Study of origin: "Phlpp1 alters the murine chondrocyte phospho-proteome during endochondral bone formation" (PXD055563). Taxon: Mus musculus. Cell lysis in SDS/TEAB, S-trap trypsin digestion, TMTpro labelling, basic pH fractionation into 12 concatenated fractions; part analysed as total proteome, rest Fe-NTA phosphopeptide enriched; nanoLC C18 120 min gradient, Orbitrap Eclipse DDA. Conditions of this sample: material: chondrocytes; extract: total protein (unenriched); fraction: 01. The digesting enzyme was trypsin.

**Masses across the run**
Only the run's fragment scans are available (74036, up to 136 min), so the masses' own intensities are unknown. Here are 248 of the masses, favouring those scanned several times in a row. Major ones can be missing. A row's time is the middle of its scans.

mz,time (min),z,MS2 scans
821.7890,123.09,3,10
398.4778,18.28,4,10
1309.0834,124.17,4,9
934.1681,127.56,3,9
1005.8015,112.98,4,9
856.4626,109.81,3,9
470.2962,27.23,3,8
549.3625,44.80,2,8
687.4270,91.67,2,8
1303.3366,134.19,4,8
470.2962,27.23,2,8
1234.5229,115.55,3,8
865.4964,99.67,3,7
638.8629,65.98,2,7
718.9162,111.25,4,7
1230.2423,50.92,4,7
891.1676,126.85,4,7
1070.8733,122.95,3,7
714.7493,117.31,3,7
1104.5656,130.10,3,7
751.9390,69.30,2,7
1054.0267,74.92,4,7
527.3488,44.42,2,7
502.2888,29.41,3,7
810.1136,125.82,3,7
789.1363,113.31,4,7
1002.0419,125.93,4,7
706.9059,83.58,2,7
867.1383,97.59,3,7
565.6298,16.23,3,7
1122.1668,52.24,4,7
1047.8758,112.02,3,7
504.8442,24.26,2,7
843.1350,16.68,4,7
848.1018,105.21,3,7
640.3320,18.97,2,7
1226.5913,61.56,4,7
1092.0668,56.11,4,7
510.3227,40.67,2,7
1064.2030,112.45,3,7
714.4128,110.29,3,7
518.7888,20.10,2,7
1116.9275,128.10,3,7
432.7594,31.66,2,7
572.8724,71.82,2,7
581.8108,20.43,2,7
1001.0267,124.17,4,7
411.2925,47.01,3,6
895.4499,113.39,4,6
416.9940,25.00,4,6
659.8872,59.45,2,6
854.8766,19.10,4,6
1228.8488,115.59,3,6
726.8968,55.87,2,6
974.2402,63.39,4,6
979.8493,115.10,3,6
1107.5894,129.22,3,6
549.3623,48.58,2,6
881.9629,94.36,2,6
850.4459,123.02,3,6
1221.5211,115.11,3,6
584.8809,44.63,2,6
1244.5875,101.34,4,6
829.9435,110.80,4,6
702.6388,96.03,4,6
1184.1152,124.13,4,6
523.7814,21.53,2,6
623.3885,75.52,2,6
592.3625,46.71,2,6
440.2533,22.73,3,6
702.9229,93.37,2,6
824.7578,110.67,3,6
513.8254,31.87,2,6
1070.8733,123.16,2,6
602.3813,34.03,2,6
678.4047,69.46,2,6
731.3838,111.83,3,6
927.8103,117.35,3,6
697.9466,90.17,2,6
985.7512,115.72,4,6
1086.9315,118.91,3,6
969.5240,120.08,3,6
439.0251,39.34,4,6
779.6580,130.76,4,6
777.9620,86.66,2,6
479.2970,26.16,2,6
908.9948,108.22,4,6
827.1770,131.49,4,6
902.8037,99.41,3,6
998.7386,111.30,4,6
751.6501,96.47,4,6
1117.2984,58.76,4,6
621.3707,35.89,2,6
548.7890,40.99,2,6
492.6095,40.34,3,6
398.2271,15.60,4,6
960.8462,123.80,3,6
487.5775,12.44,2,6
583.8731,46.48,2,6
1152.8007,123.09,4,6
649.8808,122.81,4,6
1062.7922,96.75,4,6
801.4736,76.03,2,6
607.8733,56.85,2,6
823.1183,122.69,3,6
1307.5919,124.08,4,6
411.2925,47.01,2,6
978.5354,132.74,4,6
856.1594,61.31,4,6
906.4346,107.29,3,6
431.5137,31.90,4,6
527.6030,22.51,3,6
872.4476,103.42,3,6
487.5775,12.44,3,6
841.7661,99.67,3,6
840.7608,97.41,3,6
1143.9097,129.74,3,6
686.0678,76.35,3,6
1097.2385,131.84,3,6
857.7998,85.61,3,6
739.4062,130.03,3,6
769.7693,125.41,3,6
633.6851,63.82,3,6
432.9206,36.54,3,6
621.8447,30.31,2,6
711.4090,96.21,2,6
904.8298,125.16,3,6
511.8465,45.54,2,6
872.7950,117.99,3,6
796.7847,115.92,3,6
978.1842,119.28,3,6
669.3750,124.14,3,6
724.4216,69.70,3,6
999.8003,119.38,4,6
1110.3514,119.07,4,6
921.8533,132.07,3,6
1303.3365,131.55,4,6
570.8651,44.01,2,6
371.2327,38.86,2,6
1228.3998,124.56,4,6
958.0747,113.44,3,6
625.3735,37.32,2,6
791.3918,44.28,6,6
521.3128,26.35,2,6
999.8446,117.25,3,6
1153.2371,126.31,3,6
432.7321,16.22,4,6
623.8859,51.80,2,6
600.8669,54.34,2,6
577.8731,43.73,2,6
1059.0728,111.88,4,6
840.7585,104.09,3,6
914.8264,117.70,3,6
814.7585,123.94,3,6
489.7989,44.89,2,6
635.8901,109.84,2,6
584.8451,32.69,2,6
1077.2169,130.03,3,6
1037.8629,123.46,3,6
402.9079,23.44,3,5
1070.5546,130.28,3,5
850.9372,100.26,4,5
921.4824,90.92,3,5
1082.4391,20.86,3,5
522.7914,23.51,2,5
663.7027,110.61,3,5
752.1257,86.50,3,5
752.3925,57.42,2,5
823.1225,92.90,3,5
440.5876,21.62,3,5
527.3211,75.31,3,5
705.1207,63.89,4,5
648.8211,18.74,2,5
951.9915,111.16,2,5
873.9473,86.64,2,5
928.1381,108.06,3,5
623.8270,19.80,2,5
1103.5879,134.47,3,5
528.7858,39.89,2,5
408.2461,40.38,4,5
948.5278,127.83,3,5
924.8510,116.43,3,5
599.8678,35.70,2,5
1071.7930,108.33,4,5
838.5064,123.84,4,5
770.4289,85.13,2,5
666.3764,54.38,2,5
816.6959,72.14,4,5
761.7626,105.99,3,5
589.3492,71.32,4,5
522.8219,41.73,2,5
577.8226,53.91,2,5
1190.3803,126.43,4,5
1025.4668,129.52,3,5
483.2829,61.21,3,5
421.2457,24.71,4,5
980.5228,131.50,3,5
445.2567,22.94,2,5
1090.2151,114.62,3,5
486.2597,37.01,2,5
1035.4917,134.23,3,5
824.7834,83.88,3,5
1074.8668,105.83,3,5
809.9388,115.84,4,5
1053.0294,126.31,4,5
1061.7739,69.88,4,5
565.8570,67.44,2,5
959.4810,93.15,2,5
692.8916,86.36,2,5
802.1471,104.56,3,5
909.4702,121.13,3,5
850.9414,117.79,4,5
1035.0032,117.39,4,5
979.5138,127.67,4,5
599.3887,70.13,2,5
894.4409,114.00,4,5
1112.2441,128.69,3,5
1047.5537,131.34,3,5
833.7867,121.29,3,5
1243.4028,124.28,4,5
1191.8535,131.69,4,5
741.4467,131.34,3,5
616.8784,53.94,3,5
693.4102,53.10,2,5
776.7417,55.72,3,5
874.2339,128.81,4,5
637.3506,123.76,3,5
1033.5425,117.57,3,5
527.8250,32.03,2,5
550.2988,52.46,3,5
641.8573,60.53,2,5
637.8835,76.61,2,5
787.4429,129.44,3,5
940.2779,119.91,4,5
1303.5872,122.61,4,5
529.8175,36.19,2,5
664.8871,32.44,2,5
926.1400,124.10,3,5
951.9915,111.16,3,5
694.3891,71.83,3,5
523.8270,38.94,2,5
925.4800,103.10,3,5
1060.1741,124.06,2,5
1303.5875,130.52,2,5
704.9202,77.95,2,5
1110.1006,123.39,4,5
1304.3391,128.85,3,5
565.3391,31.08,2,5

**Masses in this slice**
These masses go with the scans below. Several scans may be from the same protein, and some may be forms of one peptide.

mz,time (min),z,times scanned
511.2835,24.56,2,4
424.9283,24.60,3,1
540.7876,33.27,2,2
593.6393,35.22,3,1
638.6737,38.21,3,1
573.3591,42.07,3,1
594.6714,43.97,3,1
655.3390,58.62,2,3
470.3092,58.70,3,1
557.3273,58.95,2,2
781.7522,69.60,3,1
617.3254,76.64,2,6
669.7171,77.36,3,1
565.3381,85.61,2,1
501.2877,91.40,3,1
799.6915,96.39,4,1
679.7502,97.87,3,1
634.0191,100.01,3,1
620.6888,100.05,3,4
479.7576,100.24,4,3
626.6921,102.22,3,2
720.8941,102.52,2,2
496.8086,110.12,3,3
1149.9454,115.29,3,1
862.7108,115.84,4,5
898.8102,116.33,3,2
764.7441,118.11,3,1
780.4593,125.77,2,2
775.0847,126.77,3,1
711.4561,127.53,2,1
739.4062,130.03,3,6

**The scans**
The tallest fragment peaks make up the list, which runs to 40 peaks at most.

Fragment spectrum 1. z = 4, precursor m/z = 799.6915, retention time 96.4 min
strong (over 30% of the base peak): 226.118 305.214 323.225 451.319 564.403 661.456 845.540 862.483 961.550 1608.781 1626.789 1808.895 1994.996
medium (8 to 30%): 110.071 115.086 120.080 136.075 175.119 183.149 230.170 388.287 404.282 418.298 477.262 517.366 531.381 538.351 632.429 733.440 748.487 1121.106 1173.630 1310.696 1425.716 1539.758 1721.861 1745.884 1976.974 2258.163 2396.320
Likeliest peptide: [TMTpro]-VISEEVPDHDNSLSVSIPQPSPLK[TMTpro] (confident)
From: Aggrecan core protein (Acan, Q61282)
Peak assignments: y1 = 451.319, y2 = 564.403, y3 = 661.456, y4 = 748.487, y5 = 845.540, b1 = 404.282, b2 = 517.366, b4 = 733.440, b5 = 862.483, b6 = 961.550, b8 = 1173.630, b9 = 1310.696, b10 = 1425.716, b11 = 1539.758, b12 = 1626.789, b12-H2O = 1608.781, b13-H2O = 1721.861, b14-H2O = 1808.895, b16-H2O = 1994.996, internal PQ = 226.118, imm H = 110.071, cleaved tag = 305.214

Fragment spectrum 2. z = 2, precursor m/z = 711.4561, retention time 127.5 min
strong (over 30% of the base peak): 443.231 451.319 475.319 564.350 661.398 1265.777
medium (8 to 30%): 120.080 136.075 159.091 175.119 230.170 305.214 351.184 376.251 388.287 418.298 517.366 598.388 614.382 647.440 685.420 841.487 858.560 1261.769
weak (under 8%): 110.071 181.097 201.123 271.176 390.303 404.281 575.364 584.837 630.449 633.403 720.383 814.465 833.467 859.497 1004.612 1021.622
Likeliest peptide: [TMTpro]-LVILDYIIR (confident)
From: Phosphatidylinositol 4-kinase type 2-beta (Pi4k2b, Q8CBQ5)
Peak assignments: y1 = 175.119, y4 = 564.350, y8 = 1004.612, b1 = 418.298, b2 = 517.366, b3 = 630.449, b5 = 858.560, b6 = 1021.622, y2-NH3 = 271.176, a1 = 390.303, imm Y = 136.075, cleaved tag = 305.214

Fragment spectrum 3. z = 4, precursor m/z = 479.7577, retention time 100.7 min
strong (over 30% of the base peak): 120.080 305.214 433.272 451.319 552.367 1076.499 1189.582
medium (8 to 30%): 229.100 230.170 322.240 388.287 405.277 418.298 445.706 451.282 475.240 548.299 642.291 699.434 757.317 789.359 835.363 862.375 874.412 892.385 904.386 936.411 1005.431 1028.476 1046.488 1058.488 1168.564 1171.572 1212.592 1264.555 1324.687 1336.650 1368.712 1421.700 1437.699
Likeliest peptide: not identified

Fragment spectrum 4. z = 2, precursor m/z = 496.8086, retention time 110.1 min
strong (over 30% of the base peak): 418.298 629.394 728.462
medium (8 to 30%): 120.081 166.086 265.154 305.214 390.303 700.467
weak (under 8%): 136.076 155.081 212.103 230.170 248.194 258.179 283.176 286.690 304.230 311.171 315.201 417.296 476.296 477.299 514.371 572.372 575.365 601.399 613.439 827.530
Likeliest peptide: [TMTpro]-LPGGVVF (confident)
From: Aggrecan core protein (Acan, Q61282)
Peak assignments: y1 = 166.086, y2 = 265.154, b1 = 418.298, b3 = 572.372, b4 = 629.394, b5 = 728.462, b6 = 827.530, a1 = 390.303, a4 = 601.399, a5 = 700.467, internal PG = 155.081, internal PGG = 212.103, internal PGGV = 311.171, imm F = 120.081, cleaved tag = 305.214

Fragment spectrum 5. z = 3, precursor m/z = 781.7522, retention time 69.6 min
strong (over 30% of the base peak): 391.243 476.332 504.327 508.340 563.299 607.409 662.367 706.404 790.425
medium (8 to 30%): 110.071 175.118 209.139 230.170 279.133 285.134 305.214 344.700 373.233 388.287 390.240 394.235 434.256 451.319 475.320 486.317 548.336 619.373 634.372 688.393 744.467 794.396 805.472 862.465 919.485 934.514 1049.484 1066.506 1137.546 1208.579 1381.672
Likeliest peptide: [TMTpro]-SGVASVESSSGEAFHVGK[TMTpro] (confident)
From: Alpha-2-HS-glycoprotein (AHSG, P12763, Bos taurus), a common contaminant
Peak assignments: y1 = 451.319, y2 = 508.340, y3 = 607.409, y4 = 744.467, b3 = 548.336, b4 = 619.373, b5 = 706.404, b6 = 805.472, b7 = 934.514, b12 = 1381.672, b5-H2O = 688.393, imm H = 110.071, cleaved tag = 305.214

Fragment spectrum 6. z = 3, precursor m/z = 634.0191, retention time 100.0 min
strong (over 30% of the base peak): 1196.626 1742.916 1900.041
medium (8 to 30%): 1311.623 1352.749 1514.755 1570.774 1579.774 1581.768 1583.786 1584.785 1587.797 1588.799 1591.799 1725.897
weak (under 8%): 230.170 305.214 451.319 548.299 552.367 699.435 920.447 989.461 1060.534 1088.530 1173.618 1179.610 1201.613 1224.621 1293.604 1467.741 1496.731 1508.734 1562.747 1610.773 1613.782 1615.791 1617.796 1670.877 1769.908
Likeliest peptide: unassigned

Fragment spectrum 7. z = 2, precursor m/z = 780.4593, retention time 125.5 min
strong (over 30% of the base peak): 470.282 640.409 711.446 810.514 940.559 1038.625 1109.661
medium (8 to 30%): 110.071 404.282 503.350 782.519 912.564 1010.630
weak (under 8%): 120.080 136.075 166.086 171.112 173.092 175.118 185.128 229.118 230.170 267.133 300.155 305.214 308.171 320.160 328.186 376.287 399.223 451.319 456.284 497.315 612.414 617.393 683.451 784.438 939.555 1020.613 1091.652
Likeliest peptide: [TMTpro]-VVHAVEVALATF (confident)
From: Alpha-2-HS-glycoprotein (AHSG, P12763, Bos taurus), a common contaminant
Peak assignments: y1 = 166.086, y2 = 267.133, b1 = 404.282, b2 = 503.350, b3 = 640.409, b4 = 711.446, b5 = 810.514, b6 = 939.555, b6 2+ = 470.282, b7 = 1038.625, b8 = 1109.661, y3-H2O = 320.160, b7-H2O = 1020.613, b8-H2O = 1091.652, a1 = 376.287, a3 = 612.414, a4 = 683.451, a5 = 782.519, a7 = 1010.630, internal AV = 171.112, internal AT = 173.092, internal AL = 185.128, internal VE = 229.118, internal AVE = 300.155, internal VHA = 308.171, internal VEV = 328.186, internal AVEV = 399.223, imm H = 110.071, imm F = 120.080, cleaved tag = 305.214

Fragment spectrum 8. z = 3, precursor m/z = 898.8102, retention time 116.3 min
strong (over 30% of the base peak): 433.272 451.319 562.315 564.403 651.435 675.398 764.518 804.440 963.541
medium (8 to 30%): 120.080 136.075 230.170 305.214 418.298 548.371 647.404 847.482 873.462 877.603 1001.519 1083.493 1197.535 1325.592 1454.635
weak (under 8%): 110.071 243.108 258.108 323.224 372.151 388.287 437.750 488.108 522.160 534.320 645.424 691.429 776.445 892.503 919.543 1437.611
Likeliest peptide: [TMTpro]-QEIEC[Trioxidation]QNQEYSLLLSIK[TMTpro] (probable)
From: Keratin, type I cytoskeletal 9 (KRT9, P35527, Homo sapiens) (or a close relative), a common contaminant
Peak assignments: y1 = 451.319, y2 = 564.403, y3 = 651.435, y4 = 764.518, y5 = 877.603, b1 = 433.272, b2 = 562.315, b3 = 675.398, b4 = 804.440, b6 = 1083.493, b7 = 1197.535, b8 = 1325.592, b9 = 1454.635, b9-NH3 = 1437.611, a2 = 534.320, a3 = 647.404, a4 = 776.445, internal QN = 243.108, internal QE = 258.108, internal NQE = 372.151, internal C[Trioxidation]QNQ = 522.160, imm Y = 136.075, cleaved tag = 305.214

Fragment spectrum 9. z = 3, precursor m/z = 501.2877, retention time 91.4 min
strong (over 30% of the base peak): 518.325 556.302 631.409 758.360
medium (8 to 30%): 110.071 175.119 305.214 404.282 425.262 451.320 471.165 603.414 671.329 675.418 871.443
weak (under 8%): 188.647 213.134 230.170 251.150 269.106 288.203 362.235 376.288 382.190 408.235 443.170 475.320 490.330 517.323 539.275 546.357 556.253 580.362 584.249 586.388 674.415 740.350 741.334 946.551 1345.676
Likeliest peptide: [TMTpro]-VNILSDMHLR (confident)
From: RNA-binding protein FXR1 (Fxr1, Q61584)
Peak assignments: y1 = 175.119, y2 = 288.203, y3 = 425.262, y3 2+ = 213.134, y4 = 556.302, y5 = 671.329, y6 = 758.360, y7 = 871.443, b1 = 404.282, b2 = 518.325, b3 = 631.409, b6 = 946.551, y3-NH3 = 408.235, y4-NH3 = 539.275, y6-H2O = 740.350, y6-NH3 = 741.334, a1 = 376.288, a2 = 490.330, a3 = 603.414, internal HL = 251.150, internal MH = 269.106, internal MHL = 382.190, internal SDMH = 471.165, imm H = 110.071, cleaved tag = 305.214

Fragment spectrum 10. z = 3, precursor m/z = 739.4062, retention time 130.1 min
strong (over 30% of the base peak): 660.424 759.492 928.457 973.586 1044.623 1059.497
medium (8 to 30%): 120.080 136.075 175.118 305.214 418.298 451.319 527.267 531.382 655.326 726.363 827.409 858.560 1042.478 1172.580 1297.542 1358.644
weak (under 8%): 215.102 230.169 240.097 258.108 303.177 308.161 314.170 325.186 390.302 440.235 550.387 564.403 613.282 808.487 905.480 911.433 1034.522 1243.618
Likeliest peptide: [TMTpro]-IIEVVDAIMTTAQSHQR (confident)
From: ATP-dependent 6-phosphofructokinase, platelet type (Pfkp, Q9WUA3)
Peak assignments: y1 = 175.118, y2 = 303.177, y3 = 440.235, y4 = 527.267, y5 = 655.326, y6 = 726.363, y7 = 827.409, y8 = 928.457, y9 = 1059.497, y10 = 1172.580, y11 = 1243.618, y12 = 1358.644, b1 = 418.298, b2 = 531.382, b3 = 660.424, b4 = 759.492, b5 = 858.560, b6 = 973.586, b7 = 1044.623, y8-NH3 = 911.433, y9-NH3 = 1042.478, a1 = 390.302, internal VD = 215.102, internal VVD = 314.170, cleaved tag = 305.214

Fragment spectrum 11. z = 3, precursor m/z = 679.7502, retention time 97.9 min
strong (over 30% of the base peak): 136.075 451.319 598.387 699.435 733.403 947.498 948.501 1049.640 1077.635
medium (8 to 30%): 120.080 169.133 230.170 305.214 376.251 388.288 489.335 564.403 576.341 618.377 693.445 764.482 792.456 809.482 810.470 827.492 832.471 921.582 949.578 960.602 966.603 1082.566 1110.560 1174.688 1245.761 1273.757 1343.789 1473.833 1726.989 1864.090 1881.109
Likeliest peptide: [TMTpro]-RDLLFQPVAELK[TMTpro] (confident)
From: ATP-dependent 6-phosphofructokinase, platelet type (Pfkp, Q9WUA3)
Peak assignments: y1 = 451.319, y2 = 564.403, y3 = 693.445, y4 = 764.482, y6 = 960.602, b2 = 576.341, b5 = 949.578, b6 = 1077.635, b7 = 1174.688, b8 = 1273.757, b10 = 1473.833, a5 = 921.582, a6 = 1049.640, a8 = 1245.761, imm F = 120.080, cleaved tag = 305.214
Further peaks fit a co-eluting peptide: [TMTpro]-ALEDVDYVQTFK[TMTpro] (3+, m/z 679.38): b2 = 489.335, y2 = 598.387, b3 = 618.377, y3 = 699.435, b4 = 733.403, y4 = 827.492, b5 = 832.471, b6 = 947.498, b7 = 1110.560

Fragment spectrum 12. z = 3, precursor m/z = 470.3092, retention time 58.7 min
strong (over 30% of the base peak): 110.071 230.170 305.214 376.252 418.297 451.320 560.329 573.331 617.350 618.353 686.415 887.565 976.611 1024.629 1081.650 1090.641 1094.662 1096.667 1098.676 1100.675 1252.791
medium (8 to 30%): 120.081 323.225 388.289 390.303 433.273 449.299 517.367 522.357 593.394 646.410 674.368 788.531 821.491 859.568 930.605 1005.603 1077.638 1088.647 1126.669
Likeliest peptide: [TMTpro]-LLERAAK[TMTpro] (possible)
Peak assignments: y1 = 451.320, y2 = 522.357, y3 = 593.394, b1 = 418.297, b5 = 887.565, a1 = 390.303, a5 = 859.568, cleaved tag = 305.214

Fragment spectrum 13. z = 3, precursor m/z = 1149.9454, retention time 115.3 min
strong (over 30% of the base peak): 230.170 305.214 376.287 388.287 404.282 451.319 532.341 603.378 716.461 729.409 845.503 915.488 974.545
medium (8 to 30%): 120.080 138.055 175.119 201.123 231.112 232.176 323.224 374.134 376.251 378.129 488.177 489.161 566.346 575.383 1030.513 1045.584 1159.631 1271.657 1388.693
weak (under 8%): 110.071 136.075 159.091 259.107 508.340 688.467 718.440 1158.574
Likeliest peptide: [TMTpro]-VQALEEANNDLENK[TMTpro]IQDWYDK[TMTpro] (confident)
From: Keratin, type I cytoskeletal 9 (KRT9, P35527, Homo sapiens) (or a close relative), a common contaminant
Peak assignments: y1 = 451.319, y2 = 566.346, y3 = 729.409, y4 = 915.488, y5 = 1030.513, y6 = 1158.574, y7 = 1271.657, b1 = 404.282, b2 = 532.341, b3 = 603.378, b4 = 716.461, b5 = 845.503, b6 = 974.545, b7 = 1045.584, b8 = 1159.631, b10 = 1388.693, a1 = 376.287, a3 = 575.383, a4 = 688.467, imm Y = 136.075, imm W = 159.091, cleaved tag = 305.214

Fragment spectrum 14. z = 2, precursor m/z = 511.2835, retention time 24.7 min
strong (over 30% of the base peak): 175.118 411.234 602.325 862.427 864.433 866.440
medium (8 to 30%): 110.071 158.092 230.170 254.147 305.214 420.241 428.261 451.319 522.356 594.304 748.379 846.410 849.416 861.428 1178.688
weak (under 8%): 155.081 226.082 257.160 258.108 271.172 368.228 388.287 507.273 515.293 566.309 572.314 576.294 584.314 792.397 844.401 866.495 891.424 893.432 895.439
Likeliest peptide: [TMTpro]-DSSPGVR (confident)
From: Aggrecan core protein (Acan, Q61282)
Peak assignments: y1 = 175.118, y4 = 428.261, y5 = 515.293, y6 = 602.325, b1 = 420.241, b2 = 507.273, b3 = 594.304, b5 = 748.379, y1-NH3 = 158.092, y2-NH3 = 257.160, y4-NH3 = 411.234, y6-H2O = 584.314, b3-H2O = 576.294, a3 = 566.309, internal PG = 155.081, internal PGV = 254.147, cleaved tag = 305.214

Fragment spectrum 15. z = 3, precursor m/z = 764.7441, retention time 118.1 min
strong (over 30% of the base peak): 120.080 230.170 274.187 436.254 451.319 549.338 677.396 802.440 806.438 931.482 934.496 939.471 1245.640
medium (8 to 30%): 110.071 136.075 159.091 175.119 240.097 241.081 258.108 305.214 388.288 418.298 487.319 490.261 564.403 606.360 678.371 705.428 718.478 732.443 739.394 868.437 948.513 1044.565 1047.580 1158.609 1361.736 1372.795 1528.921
Likeliest peptide: [TMTpro]-MIQEQISNLEAQITDVR (confident)
From: Keratin, type I cytoskeletal 9 (KRT9, P35527, Homo sapiens) (or a close relative), a common contaminant
Peak assignments: y1 = 175.119, y2 = 274.187, y4 = 490.261, y7 = 802.440, y8 = 931.482, y9 = 1044.565, y10 = 1158.609, y11 = 1245.640, b1 = 436.254, b2 = 549.338, b3 = 677.396, b4 = 806.438, b5 = 934.496, b6 = 1047.580, b9 = 1361.736, internal QE-H2O = 240.097, internal QE = 258.108, cleaved tag = 305.214

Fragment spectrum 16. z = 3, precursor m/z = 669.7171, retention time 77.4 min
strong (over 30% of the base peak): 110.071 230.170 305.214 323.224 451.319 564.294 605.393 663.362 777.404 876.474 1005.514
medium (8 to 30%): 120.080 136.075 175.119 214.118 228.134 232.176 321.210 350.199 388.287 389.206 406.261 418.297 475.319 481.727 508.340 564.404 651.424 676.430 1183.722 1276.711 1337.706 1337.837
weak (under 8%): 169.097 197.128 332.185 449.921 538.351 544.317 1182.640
Likeliest peptide: [TMTpro]-SGDVNVEINVAPGK[TMTpro] (confident)
From: Keratin, type I cytoskeletal 9 (KRT9, P35527, Homo sapiens) (or a close relative), a common contaminant
Peak assignments: y1 = 451.319, y2 = 508.340, y3 = 605.393, y4 = 676.430, b3 = 564.294, b4 = 663.362, b5 = 777.404, b6 = 876.474, b7 = 1005.514, internal AP = 169.097, internal VN = 214.118, internal IN = 228.134, cleaved tag = 305.214

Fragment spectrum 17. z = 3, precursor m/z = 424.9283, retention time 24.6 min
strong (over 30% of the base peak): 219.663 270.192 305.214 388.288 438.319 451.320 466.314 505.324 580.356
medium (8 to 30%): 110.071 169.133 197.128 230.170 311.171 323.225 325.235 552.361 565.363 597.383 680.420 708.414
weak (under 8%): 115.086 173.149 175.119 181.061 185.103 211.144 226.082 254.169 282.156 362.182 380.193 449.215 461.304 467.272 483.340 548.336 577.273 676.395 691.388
Likeliest peptide: LRPVNQNK[TMTpro] (confident)
From: RNA-binding protein FXR1 (Fxr1, Q61584)
Peak assignments: y1 = 451.320, y2 = 565.363, b2 = 270.192, b4 = 466.314, b5 = 580.356, b6 = 708.414, y2-NH3 = 548.336, y3-NH3 = 676.395, b3-H2O 2+ = 175.119, b6-NH3 = 691.388, a4 = 438.319, a5 = 552.361, a6 = 680.420, internal PVN = 311.171, internal RPVN = 467.272, cleaved tag = 305.214

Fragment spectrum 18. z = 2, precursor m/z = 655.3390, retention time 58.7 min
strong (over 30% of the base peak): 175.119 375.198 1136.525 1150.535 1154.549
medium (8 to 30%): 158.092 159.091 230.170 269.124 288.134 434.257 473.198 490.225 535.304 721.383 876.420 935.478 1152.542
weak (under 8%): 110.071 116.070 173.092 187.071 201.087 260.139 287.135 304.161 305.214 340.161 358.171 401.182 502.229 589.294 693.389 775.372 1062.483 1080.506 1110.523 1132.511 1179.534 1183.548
Likeliest peptide: [TMTpro]-ETWVDAER (confident)
From: Aggrecan core protein (Acan, Q61282)
Peak assignments: y1 = 175.119, y2 = 304.161, y3 = 375.198, y4 = 490.225, y5 = 589.294, y6 = 775.372, y7 = 876.420, b1 = 434.257, b2 = 535.304, b3 = 721.383, b5 = 935.478, y1-NH3 = 158.092, y2-NH3 = 287.135, y3-NH3 = 358.171, y4-NH3 = 473.198, a3 = 693.389, internal AE-CO = 173.092, internal DA = 187.071, internal AE = 201.087, internal TW-CO = 260.139, internal TW = 288.134, internal WVD = 401.182, internal TWVD = 502.229, imm W = 159.091, cleaved tag = 305.214

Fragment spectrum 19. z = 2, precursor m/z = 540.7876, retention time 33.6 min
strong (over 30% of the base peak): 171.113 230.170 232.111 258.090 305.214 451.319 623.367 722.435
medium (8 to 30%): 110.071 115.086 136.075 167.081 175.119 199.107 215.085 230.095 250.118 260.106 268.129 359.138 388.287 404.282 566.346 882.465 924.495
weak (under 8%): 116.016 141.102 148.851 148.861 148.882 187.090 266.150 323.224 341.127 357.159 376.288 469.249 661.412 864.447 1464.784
Likeliest peptide: TPC[Carbamidomethyl]VGDK[TMTpro] (confident)
From: Aggrecan core protein (Acan, Q61282)
Peak assignments: y1 = 451.319, y2 = 566.346, y3 = 623.367, y4 = 722.435, y5 = 882.465, b2 = 199.107, b3 = 359.138, y5-H2O = 864.447, b3-H2O = 341.127, a2 = 171.113, internal PC[Carbamidomethyl]-CO = 230.095, internal C[Carbamidomethyl]V-CO = 232.111, internal PC[Carbamidomethyl] = 258.090, internal C[Carbamidomethyl]V = 260.106, internal PC[Carbamidomethyl]V = 357.159, cleaved tag = 305.214

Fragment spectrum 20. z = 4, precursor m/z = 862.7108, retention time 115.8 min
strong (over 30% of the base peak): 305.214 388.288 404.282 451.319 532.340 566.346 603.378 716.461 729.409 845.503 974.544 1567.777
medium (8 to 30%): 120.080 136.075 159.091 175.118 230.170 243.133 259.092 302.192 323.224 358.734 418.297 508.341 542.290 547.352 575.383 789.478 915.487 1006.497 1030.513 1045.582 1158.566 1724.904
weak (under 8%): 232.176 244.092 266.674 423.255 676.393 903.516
The same neutral mass as scan 13, in a different charge state. Shared peaks include scan 13's b6, b7, y1, y2, y3, y4, y5 and y6.
Likeliest peptide: [TMTpro]-VQALEEANNDLENK[TMTpro]IQDWYDK[TMTpro] (confident)
From: Keratin, type I cytoskeletal 9 (KRT9, P35527, Homo sapiens) (or a close relative), a common contaminant
Peak assignments: y1 = 451.319, y2 = 566.346, y3 = 729.409, y4 = 915.487, y5 = 1030.513, y6 = 1158.566, b1 = 404.282, b2 = 532.340, b3 = 603.378, b4 = 716.461, b5 = 845.503, b6 = 974.544, b7 = 1045.582, a3 = 575.383, internal LE = 243.133, internal EN = 244.092, internal EE = 259.092, internal NK[TMTpro] = 547.352, internal ENK[TMTpro] = 676.393, internal LENK[TMTpro] = 789.478, imm Y = 136.075, imm W = 159.091, cleaved tag = 305.214

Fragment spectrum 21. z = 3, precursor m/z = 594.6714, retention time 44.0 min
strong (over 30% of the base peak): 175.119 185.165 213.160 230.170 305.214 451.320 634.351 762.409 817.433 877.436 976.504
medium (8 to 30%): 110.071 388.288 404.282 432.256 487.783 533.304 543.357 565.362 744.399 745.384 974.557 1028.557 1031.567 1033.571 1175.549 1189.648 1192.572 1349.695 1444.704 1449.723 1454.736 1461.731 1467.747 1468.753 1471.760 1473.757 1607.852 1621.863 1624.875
Likeliest peptide: [TMTpro]-VRIEGDNENK[TMTpro] (probable)
From: RNA-binding protein FXR1 (Fxr1, Q61584)
Peak assignments: y1 = 451.320, y2 = 565.362, b1 = 404.282, b6 = 974.557, b6 2+ = 487.783, b2-NH3 = 543.357, cleaved tag = 305.214

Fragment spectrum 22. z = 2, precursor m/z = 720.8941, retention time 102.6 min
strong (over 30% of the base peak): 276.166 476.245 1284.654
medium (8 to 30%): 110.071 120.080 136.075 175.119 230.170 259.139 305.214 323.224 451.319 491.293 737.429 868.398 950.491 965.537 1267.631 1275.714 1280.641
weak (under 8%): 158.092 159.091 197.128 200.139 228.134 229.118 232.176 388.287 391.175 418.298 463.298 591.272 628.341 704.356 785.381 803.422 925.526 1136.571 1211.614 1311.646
Likeliest peptide: [TMTpro]-WFVLDAETR (confident)
From: Echinoderm microtubule-associated protein-like 4 (Eml4, Q3UMY5)
Peak assignments: y1 = 175.119, y2 = 276.166, y4 = 476.245, y5 = 591.272, y6 = 704.356, y7 = 803.422, y8 = 950.491, b1 = 491.293, b3 = 737.429, b5 = 965.537, y1-NH3 = 158.092, y2-NH3 = 259.139, a1 = 463.298, imm F = 120.080, imm W = 159.091, cleaved tag = 305.214

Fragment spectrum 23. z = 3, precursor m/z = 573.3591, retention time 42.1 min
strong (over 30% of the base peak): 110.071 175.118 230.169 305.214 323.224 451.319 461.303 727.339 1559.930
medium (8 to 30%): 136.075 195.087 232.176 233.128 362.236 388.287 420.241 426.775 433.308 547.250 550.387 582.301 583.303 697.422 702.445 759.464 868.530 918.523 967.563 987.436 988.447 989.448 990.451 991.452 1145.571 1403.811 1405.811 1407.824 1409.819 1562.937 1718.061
Likeliest peptide: [TMTpro]-K[TMTpro]DASASVK[TMTpro] (probable)
From: Spliceosome-associated protein CWC27 homolog (Cwc27, Q3TKY6)
Peak assignments: y1 = 451.319, y2 = 550.387, b2 2+ = 426.775, y1-H2O = 433.308, prec = 1718.061, cleaved tag = 305.214

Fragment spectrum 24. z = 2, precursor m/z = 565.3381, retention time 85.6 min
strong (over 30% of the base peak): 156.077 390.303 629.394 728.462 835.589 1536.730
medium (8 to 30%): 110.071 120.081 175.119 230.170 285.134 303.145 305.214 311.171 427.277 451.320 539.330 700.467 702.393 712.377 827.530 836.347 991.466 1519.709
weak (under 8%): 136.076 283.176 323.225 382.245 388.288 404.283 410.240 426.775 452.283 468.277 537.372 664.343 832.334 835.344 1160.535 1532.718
Relative to scan 4, this peptide measures about 137.06 Da heavier. Recurring here: scan 4's b4, b5 and b6. Moved by the same mass: scan 4's y1 to 303.145 (y2 here).
Likeliest peptide: [TMTpro]-LPGGVVFH (confident)
From: Aggrecan core protein (Acan, Q61282)
Peak assignments: y1 = 156.077, y2 = 303.145, y7 = 712.377, b4 = 629.394, b5 = 728.462, b6 = 827.530, y2-H2O = 285.134, a1 = 390.303, a5 = 700.467, internal PGGV = 311.171, internal PGGVV = 410.240, imm H = 110.071, imm F = 120.081, cleaved tag = 305.214

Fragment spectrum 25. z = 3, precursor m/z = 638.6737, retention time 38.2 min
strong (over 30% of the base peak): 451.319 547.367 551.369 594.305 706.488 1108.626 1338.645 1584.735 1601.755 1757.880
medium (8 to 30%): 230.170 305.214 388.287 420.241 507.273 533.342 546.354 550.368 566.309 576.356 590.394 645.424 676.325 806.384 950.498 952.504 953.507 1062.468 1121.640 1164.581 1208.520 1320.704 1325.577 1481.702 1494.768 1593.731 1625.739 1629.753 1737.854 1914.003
Likeliest peptide: [TMTpro]-DSSPDSAEDVRK[TMTpro] (confident)
From: Alpha-2-HS-glycoprotein (AHSG, P12763, Bos taurus), a common contaminant
Peak assignments: y1 = 451.319, y3 = 706.488, y7 = 1108.626, y9 = 1320.704, y11 = 1494.768, b1 = 420.241, b2 = 507.273, b3 = 594.305, b5 = 806.384, b9 = 1208.520, y2-NH3 = 590.394, a3 = 566.309, prec = 1914.003, cleaved tag = 305.214

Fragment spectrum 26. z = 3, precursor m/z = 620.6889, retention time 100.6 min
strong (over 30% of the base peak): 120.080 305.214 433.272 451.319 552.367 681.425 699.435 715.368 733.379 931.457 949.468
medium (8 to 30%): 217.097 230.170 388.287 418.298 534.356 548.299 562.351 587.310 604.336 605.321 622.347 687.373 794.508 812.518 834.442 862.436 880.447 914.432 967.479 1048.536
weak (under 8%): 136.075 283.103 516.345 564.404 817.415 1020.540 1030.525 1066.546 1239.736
Likeliest peptide: [TMTpro]-QDGQFS[Dehydrated]VLFTK[TMTpro] (probable)
From: Alpha-2-HS-glycoprotein (AHSG, P12763, Bos taurus), a common contaminant
Peak assignments: y1 = 451.319, y2 = 552.367, y3 = 699.435, y4 = 812.518, b1 = 433.272, b2 = 548.299, b3 = 605.321, b4 = 733.379, b5 = 880.447, b6 = 949.468, b7 = 1048.536, y2-H2O = 534.356, y3-H2O = 681.425, y4-H2O = 794.508, b3-H2O = 587.310, b4-H2O = 715.368, b5-H2O = 862.436, b6-H2O = 931.457, b7-H2O = 1030.525, a7 = 1020.540, internal FS[Dehydrated] = 217.097, imm F = 120.080, cleaved tag = 305.214

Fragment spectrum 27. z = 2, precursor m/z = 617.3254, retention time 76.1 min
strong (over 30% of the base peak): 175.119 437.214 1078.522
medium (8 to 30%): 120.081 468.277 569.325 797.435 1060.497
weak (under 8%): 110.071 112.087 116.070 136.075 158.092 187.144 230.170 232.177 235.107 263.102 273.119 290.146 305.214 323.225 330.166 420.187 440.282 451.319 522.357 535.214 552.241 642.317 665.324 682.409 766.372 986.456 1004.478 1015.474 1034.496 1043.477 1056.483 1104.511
Likeliest peptide: [TMTpro]-YTLDFDR (confident)
From: Aggrecan core protein (Acan, Q61282)
Peak assignments: y1 = 175.119, y2 = 290.146, y3 = 437.214, y4 = 552.241, y5 = 665.324, y6 = 766.372, b1 = 468.277, b2 = 569.325, b3 = 682.409, b4 = 797.435, y1-NH3 = 158.092, y2-NH3 = 273.119, y3-NH3 = 420.187, y4-NH3 = 535.214, a1 = 440.282, internal DF-CO = 235.107, internal DF = 263.102, internal TLD = 330.166, imm R-NH3 = 112.087, imm F = 120.081, imm Y = 136.075, cleaved tag = 305.214

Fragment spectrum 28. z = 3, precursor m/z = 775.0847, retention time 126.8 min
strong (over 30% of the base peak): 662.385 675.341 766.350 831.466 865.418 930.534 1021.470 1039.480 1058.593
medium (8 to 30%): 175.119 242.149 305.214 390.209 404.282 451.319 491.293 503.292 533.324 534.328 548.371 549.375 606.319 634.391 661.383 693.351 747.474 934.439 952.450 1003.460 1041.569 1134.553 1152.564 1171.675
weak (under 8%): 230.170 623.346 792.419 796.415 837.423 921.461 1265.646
Likeliest peptide: [TMTpro]-WDC[Carbamidomethyl]VSSILQVGGTIIGSAR (confident)
From: ATP-dependent 6-phosphofructokinase, platelet type (Pfkp, Q9WUA3)
Peak assignments: y1 = 175.119, y4 = 390.209, y5 = 503.292, y9 = 831.466, y10 = 930.534, y11 = 1058.593, y12 = 1171.675, b1 = 491.293, b2 = 606.319, b3 = 766.350, b4 = 865.418, b5 = 952.450, b6 = 1039.480, b7 = 1152.564, b8 = 1265.646, y11-NH3 = 1041.569, b5-H2O = 934.439, b6-H2O = 1021.470, b7-H2O = 1134.553, a4 = 837.423, internal LQ = 242.149, cleaved tag = 305.214

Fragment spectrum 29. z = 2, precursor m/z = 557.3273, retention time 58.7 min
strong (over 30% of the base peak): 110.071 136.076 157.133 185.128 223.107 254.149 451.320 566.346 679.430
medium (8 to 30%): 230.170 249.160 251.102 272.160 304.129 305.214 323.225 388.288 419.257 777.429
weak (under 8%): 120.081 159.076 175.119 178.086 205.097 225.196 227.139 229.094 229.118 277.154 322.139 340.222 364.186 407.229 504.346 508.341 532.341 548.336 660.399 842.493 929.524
Likeliest peptide: LASYLDK[TMTpro] (confident)
From: Keratin, type I cytoskeletal 9 (KRT9, P35527, Homo sapiens) (or a close relative), a common contaminant
Peak assignments: y1 = 451.320, y2 = 566.346, y3 = 679.430, y4 = 842.493, y5 = 929.524, b2 = 185.128, b3 = 272.160, y2-H2O = 548.336, b3-H2O = 254.149, a2 = 157.133, internal AS = 159.076, internal SY-CO = 223.107, internal LD = 229.118, internal YL-CO = 249.160, internal SY = 251.102, internal YL = 277.154, internal ASY-H2O = 304.129, internal ASY = 322.139, internal SYL = 364.186, imm Y = 136.076, cleaved tag = 305.214

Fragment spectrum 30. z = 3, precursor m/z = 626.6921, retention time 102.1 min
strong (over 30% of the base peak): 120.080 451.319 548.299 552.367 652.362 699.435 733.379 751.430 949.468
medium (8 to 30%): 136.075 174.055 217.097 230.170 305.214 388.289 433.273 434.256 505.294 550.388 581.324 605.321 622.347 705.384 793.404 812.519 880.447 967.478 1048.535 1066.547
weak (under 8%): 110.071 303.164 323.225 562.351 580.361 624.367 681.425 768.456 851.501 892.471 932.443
Relative to scan 26, this peptide measures about 18.01 Da heavier. The peaks in common include scan 26's b2, b3, b4, b5, y1, y2, y3 and y4. Moved by the same mass: that scan's b6 to 967.478, b7 to 1066.547.
Likeliest peptide: [TMTpro]-QDGQFSVLFTK[TMTpro] (confident)
From: Alpha-2-HS-glycoprotein (AHSG, P12763, Bos taurus), a common contaminant
Peak assignments: y1 = 451.319, y2 = 552.367, y3 = 699.435, y4 = 812.519, b1 = 433.273, b2 = 548.299, b3 = 605.321, b4 = 733.379, b5 = 880.447, b6 = 967.478, b7 = 1066.547, y3-H2O = 681.425, b6-H2O = 949.468, b7-H2O = 1048.535, a4 = 705.384, imm F = 120.080, cleaved tag = 305.214

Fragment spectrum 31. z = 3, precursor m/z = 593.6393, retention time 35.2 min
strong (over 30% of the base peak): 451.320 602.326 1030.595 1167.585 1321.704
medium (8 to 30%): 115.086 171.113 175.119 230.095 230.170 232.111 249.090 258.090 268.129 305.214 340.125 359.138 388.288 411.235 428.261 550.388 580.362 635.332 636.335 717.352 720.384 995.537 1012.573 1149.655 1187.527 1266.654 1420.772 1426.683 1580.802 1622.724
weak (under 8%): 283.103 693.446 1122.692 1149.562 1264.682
Compared with scan 19, this peptide measures about 698.34 Da heavier. Shared peaks include that scan's b3. Moved by the same mass: scan 19's y1 to 1149.655 (y8 here), y2 to 1264.682 (y9 here), y3 to 1321.704 (y10 here), y4 to 1420.772 (y11 here), y5 to 1580.802 (y12 here).
Likeliest peptide: TPC[Carbamidomethyl]VGDK[TMTpro]DSSPGVR (confident)
From: Aggrecan core protein (Acan, Q61282)
Peak assignments: y1 = 175.119, y4 = 428.261, y6 = 602.326, y7 = 717.352, y8 = 1149.655, y9 = 1264.682, y10 = 1321.704, y11 = 1420.772, y12 = 1580.802, b3 = 359.138, y4-NH3 = 411.235, a2 = 171.113, internal GDK[TMTpro]D = 720.384, cleaved tag = 305.214

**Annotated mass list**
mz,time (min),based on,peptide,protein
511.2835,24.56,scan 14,[TMTpro]-DSSPGVR,Acan
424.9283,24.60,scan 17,LRPVNQNK[TMTpro],Fxr1
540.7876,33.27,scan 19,TPC[Carbamidomethyl]VGDK[TMTpro],Acan
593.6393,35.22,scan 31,TPC[Carbamidomethyl]VGDK[TMTpro]DSSPGVR,Acan
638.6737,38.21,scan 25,[TMTpro]-DSSPDSAEDVRK[TMTpro],"AHSG of Bos taurus, a contaminant"
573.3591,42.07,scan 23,[TMTpro]-K[TMTpro]DASASVK[TMTpro],Cwc27
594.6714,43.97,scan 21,[TMTpro]-VRIEGDNENK[TMTpro],Fxr1
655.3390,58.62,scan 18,[TMTpro]-ETWVDAER,Acan
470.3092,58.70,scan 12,[TMTpro]-LLERAAK[TMTpro] (uncertain),-
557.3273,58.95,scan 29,LASYLDK[TMTpro],"KRT9 of Homo sapiens (or a close relative), a contaminant"
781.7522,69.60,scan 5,[TMTpro]-SGVASVESSSGEAFHVGK[TMTpro],"AHSG of Bos taurus, a contaminant"
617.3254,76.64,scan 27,[TMTpro]-YTLDFDR,Acan
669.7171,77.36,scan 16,[TMTpro]-SGDVNVEINVAPGK[TMTpro],"KRT9 of Homo sapiens (or a close relative), a contaminant"
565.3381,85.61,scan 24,[TMTpro]-LPGGVVFH,Acan
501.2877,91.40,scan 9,[TMTpro]-VNILSDMHLR,Fxr1
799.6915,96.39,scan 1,[TMTpro]-VISEEVPDHDNSLSVSIPQPSPLK[TMTpro],Acan
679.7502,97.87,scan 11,[TMTpro]-RDLLFQPVAELK[TMTpro],Pfkp
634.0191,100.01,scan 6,no label,-
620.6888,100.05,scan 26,[TMTpro]-QDGQFS[Dehydrated]VLFTK[TMTpro],"AHSG of Bos taurus, a contaminant"
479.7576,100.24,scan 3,no label,-
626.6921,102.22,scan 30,[TMTpro]-QDGQFSVLFTK[TMTpro],"AHSG of Bos taurus, a contaminant"
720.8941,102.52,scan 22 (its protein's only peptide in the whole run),[TMTpro]-WFVLDAETR,Eml4 (rests on one peptide)
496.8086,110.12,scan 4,[TMTpro]-LPGGVVF,Acan
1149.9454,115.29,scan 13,[TMTpro]-VQALEEANNDLENK[TMTpro]IQDWYDK[TMTpro],"KRT9 of Homo sapiens (or a close relative), a contaminant"
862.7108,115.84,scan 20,[TMTpro]-VQALEEANNDLENK[TMTpro]IQDWYDK[TMTpro],"KRT9 of Homo sapiens (or a close relative), a contaminant"
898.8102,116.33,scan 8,[TMTpro]-QEIEC[Trioxidation]QNQEYSLLLSIK[TMTpro],"KRT9 of Homo sapiens (or a close relative), a contaminant"
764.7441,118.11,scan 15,[TMTpro]-MIQEQISNLEAQITDVR,"KRT9 of Homo sapiens (or a close relative), a contaminant"
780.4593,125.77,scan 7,[TMTpro]-VVHAVEVALATF,"AHSG of Bos taurus, a contaminant"
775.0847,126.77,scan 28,[TMTpro]-WDC[Carbamidomethyl]VSSILQVGGTIIGSAR,Pfkp
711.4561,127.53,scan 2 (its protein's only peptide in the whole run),[TMTpro]-LVILDYIIR,Pi4k2b (rests on one peptide)
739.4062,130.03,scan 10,[TMTpro]-IIEVVDAIMTTAQSHQR,Pfkp

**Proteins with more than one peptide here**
- Scans 1, 4, 14, 18, 19, 24, 27 and 31: 8 peptides of Aggrecan core protein (Acan, Q61282). These scans cover residues 17-40, 164-170, 483-490, 552-565 and 1941-1948 of its 2132 residues.
- Scans 5, 7, 25, 26 and 30: 4 peptides of Alpha-2-HS-glycoprotein (AHSG, P12763, Bos taurus), a common contaminant. These scans cover residues 121-131, 133-144, 160-171 and 316-333 of its 359 residues.
- Scans 8, 13, 15, 16, 20 and 29: 5 peptides of Keratin, type I cytoskeletal 9 (KRT9, P35527, Homo sapiens), a common contaminant. These scans cover residues 164-191, 304-317 and 411-444 of its 623 residues. 1 of the peptides could also come from a close relative.
- Scans 9, 17 and 21: 3 peptides of RNA-binding protein FXR1 (Fxr1, Q61584). These scans cover residues 112-119, 181-190 and 316-325 of its 677 residues.
- Scans 10, 11 and 28: 3 peptides of ATP-dependent 6-phosphofructokinase, platelet type (Pfkp, Q9WUA3). These scans cover residues 78-96, 193-209 and 724-735 of its 784 residues.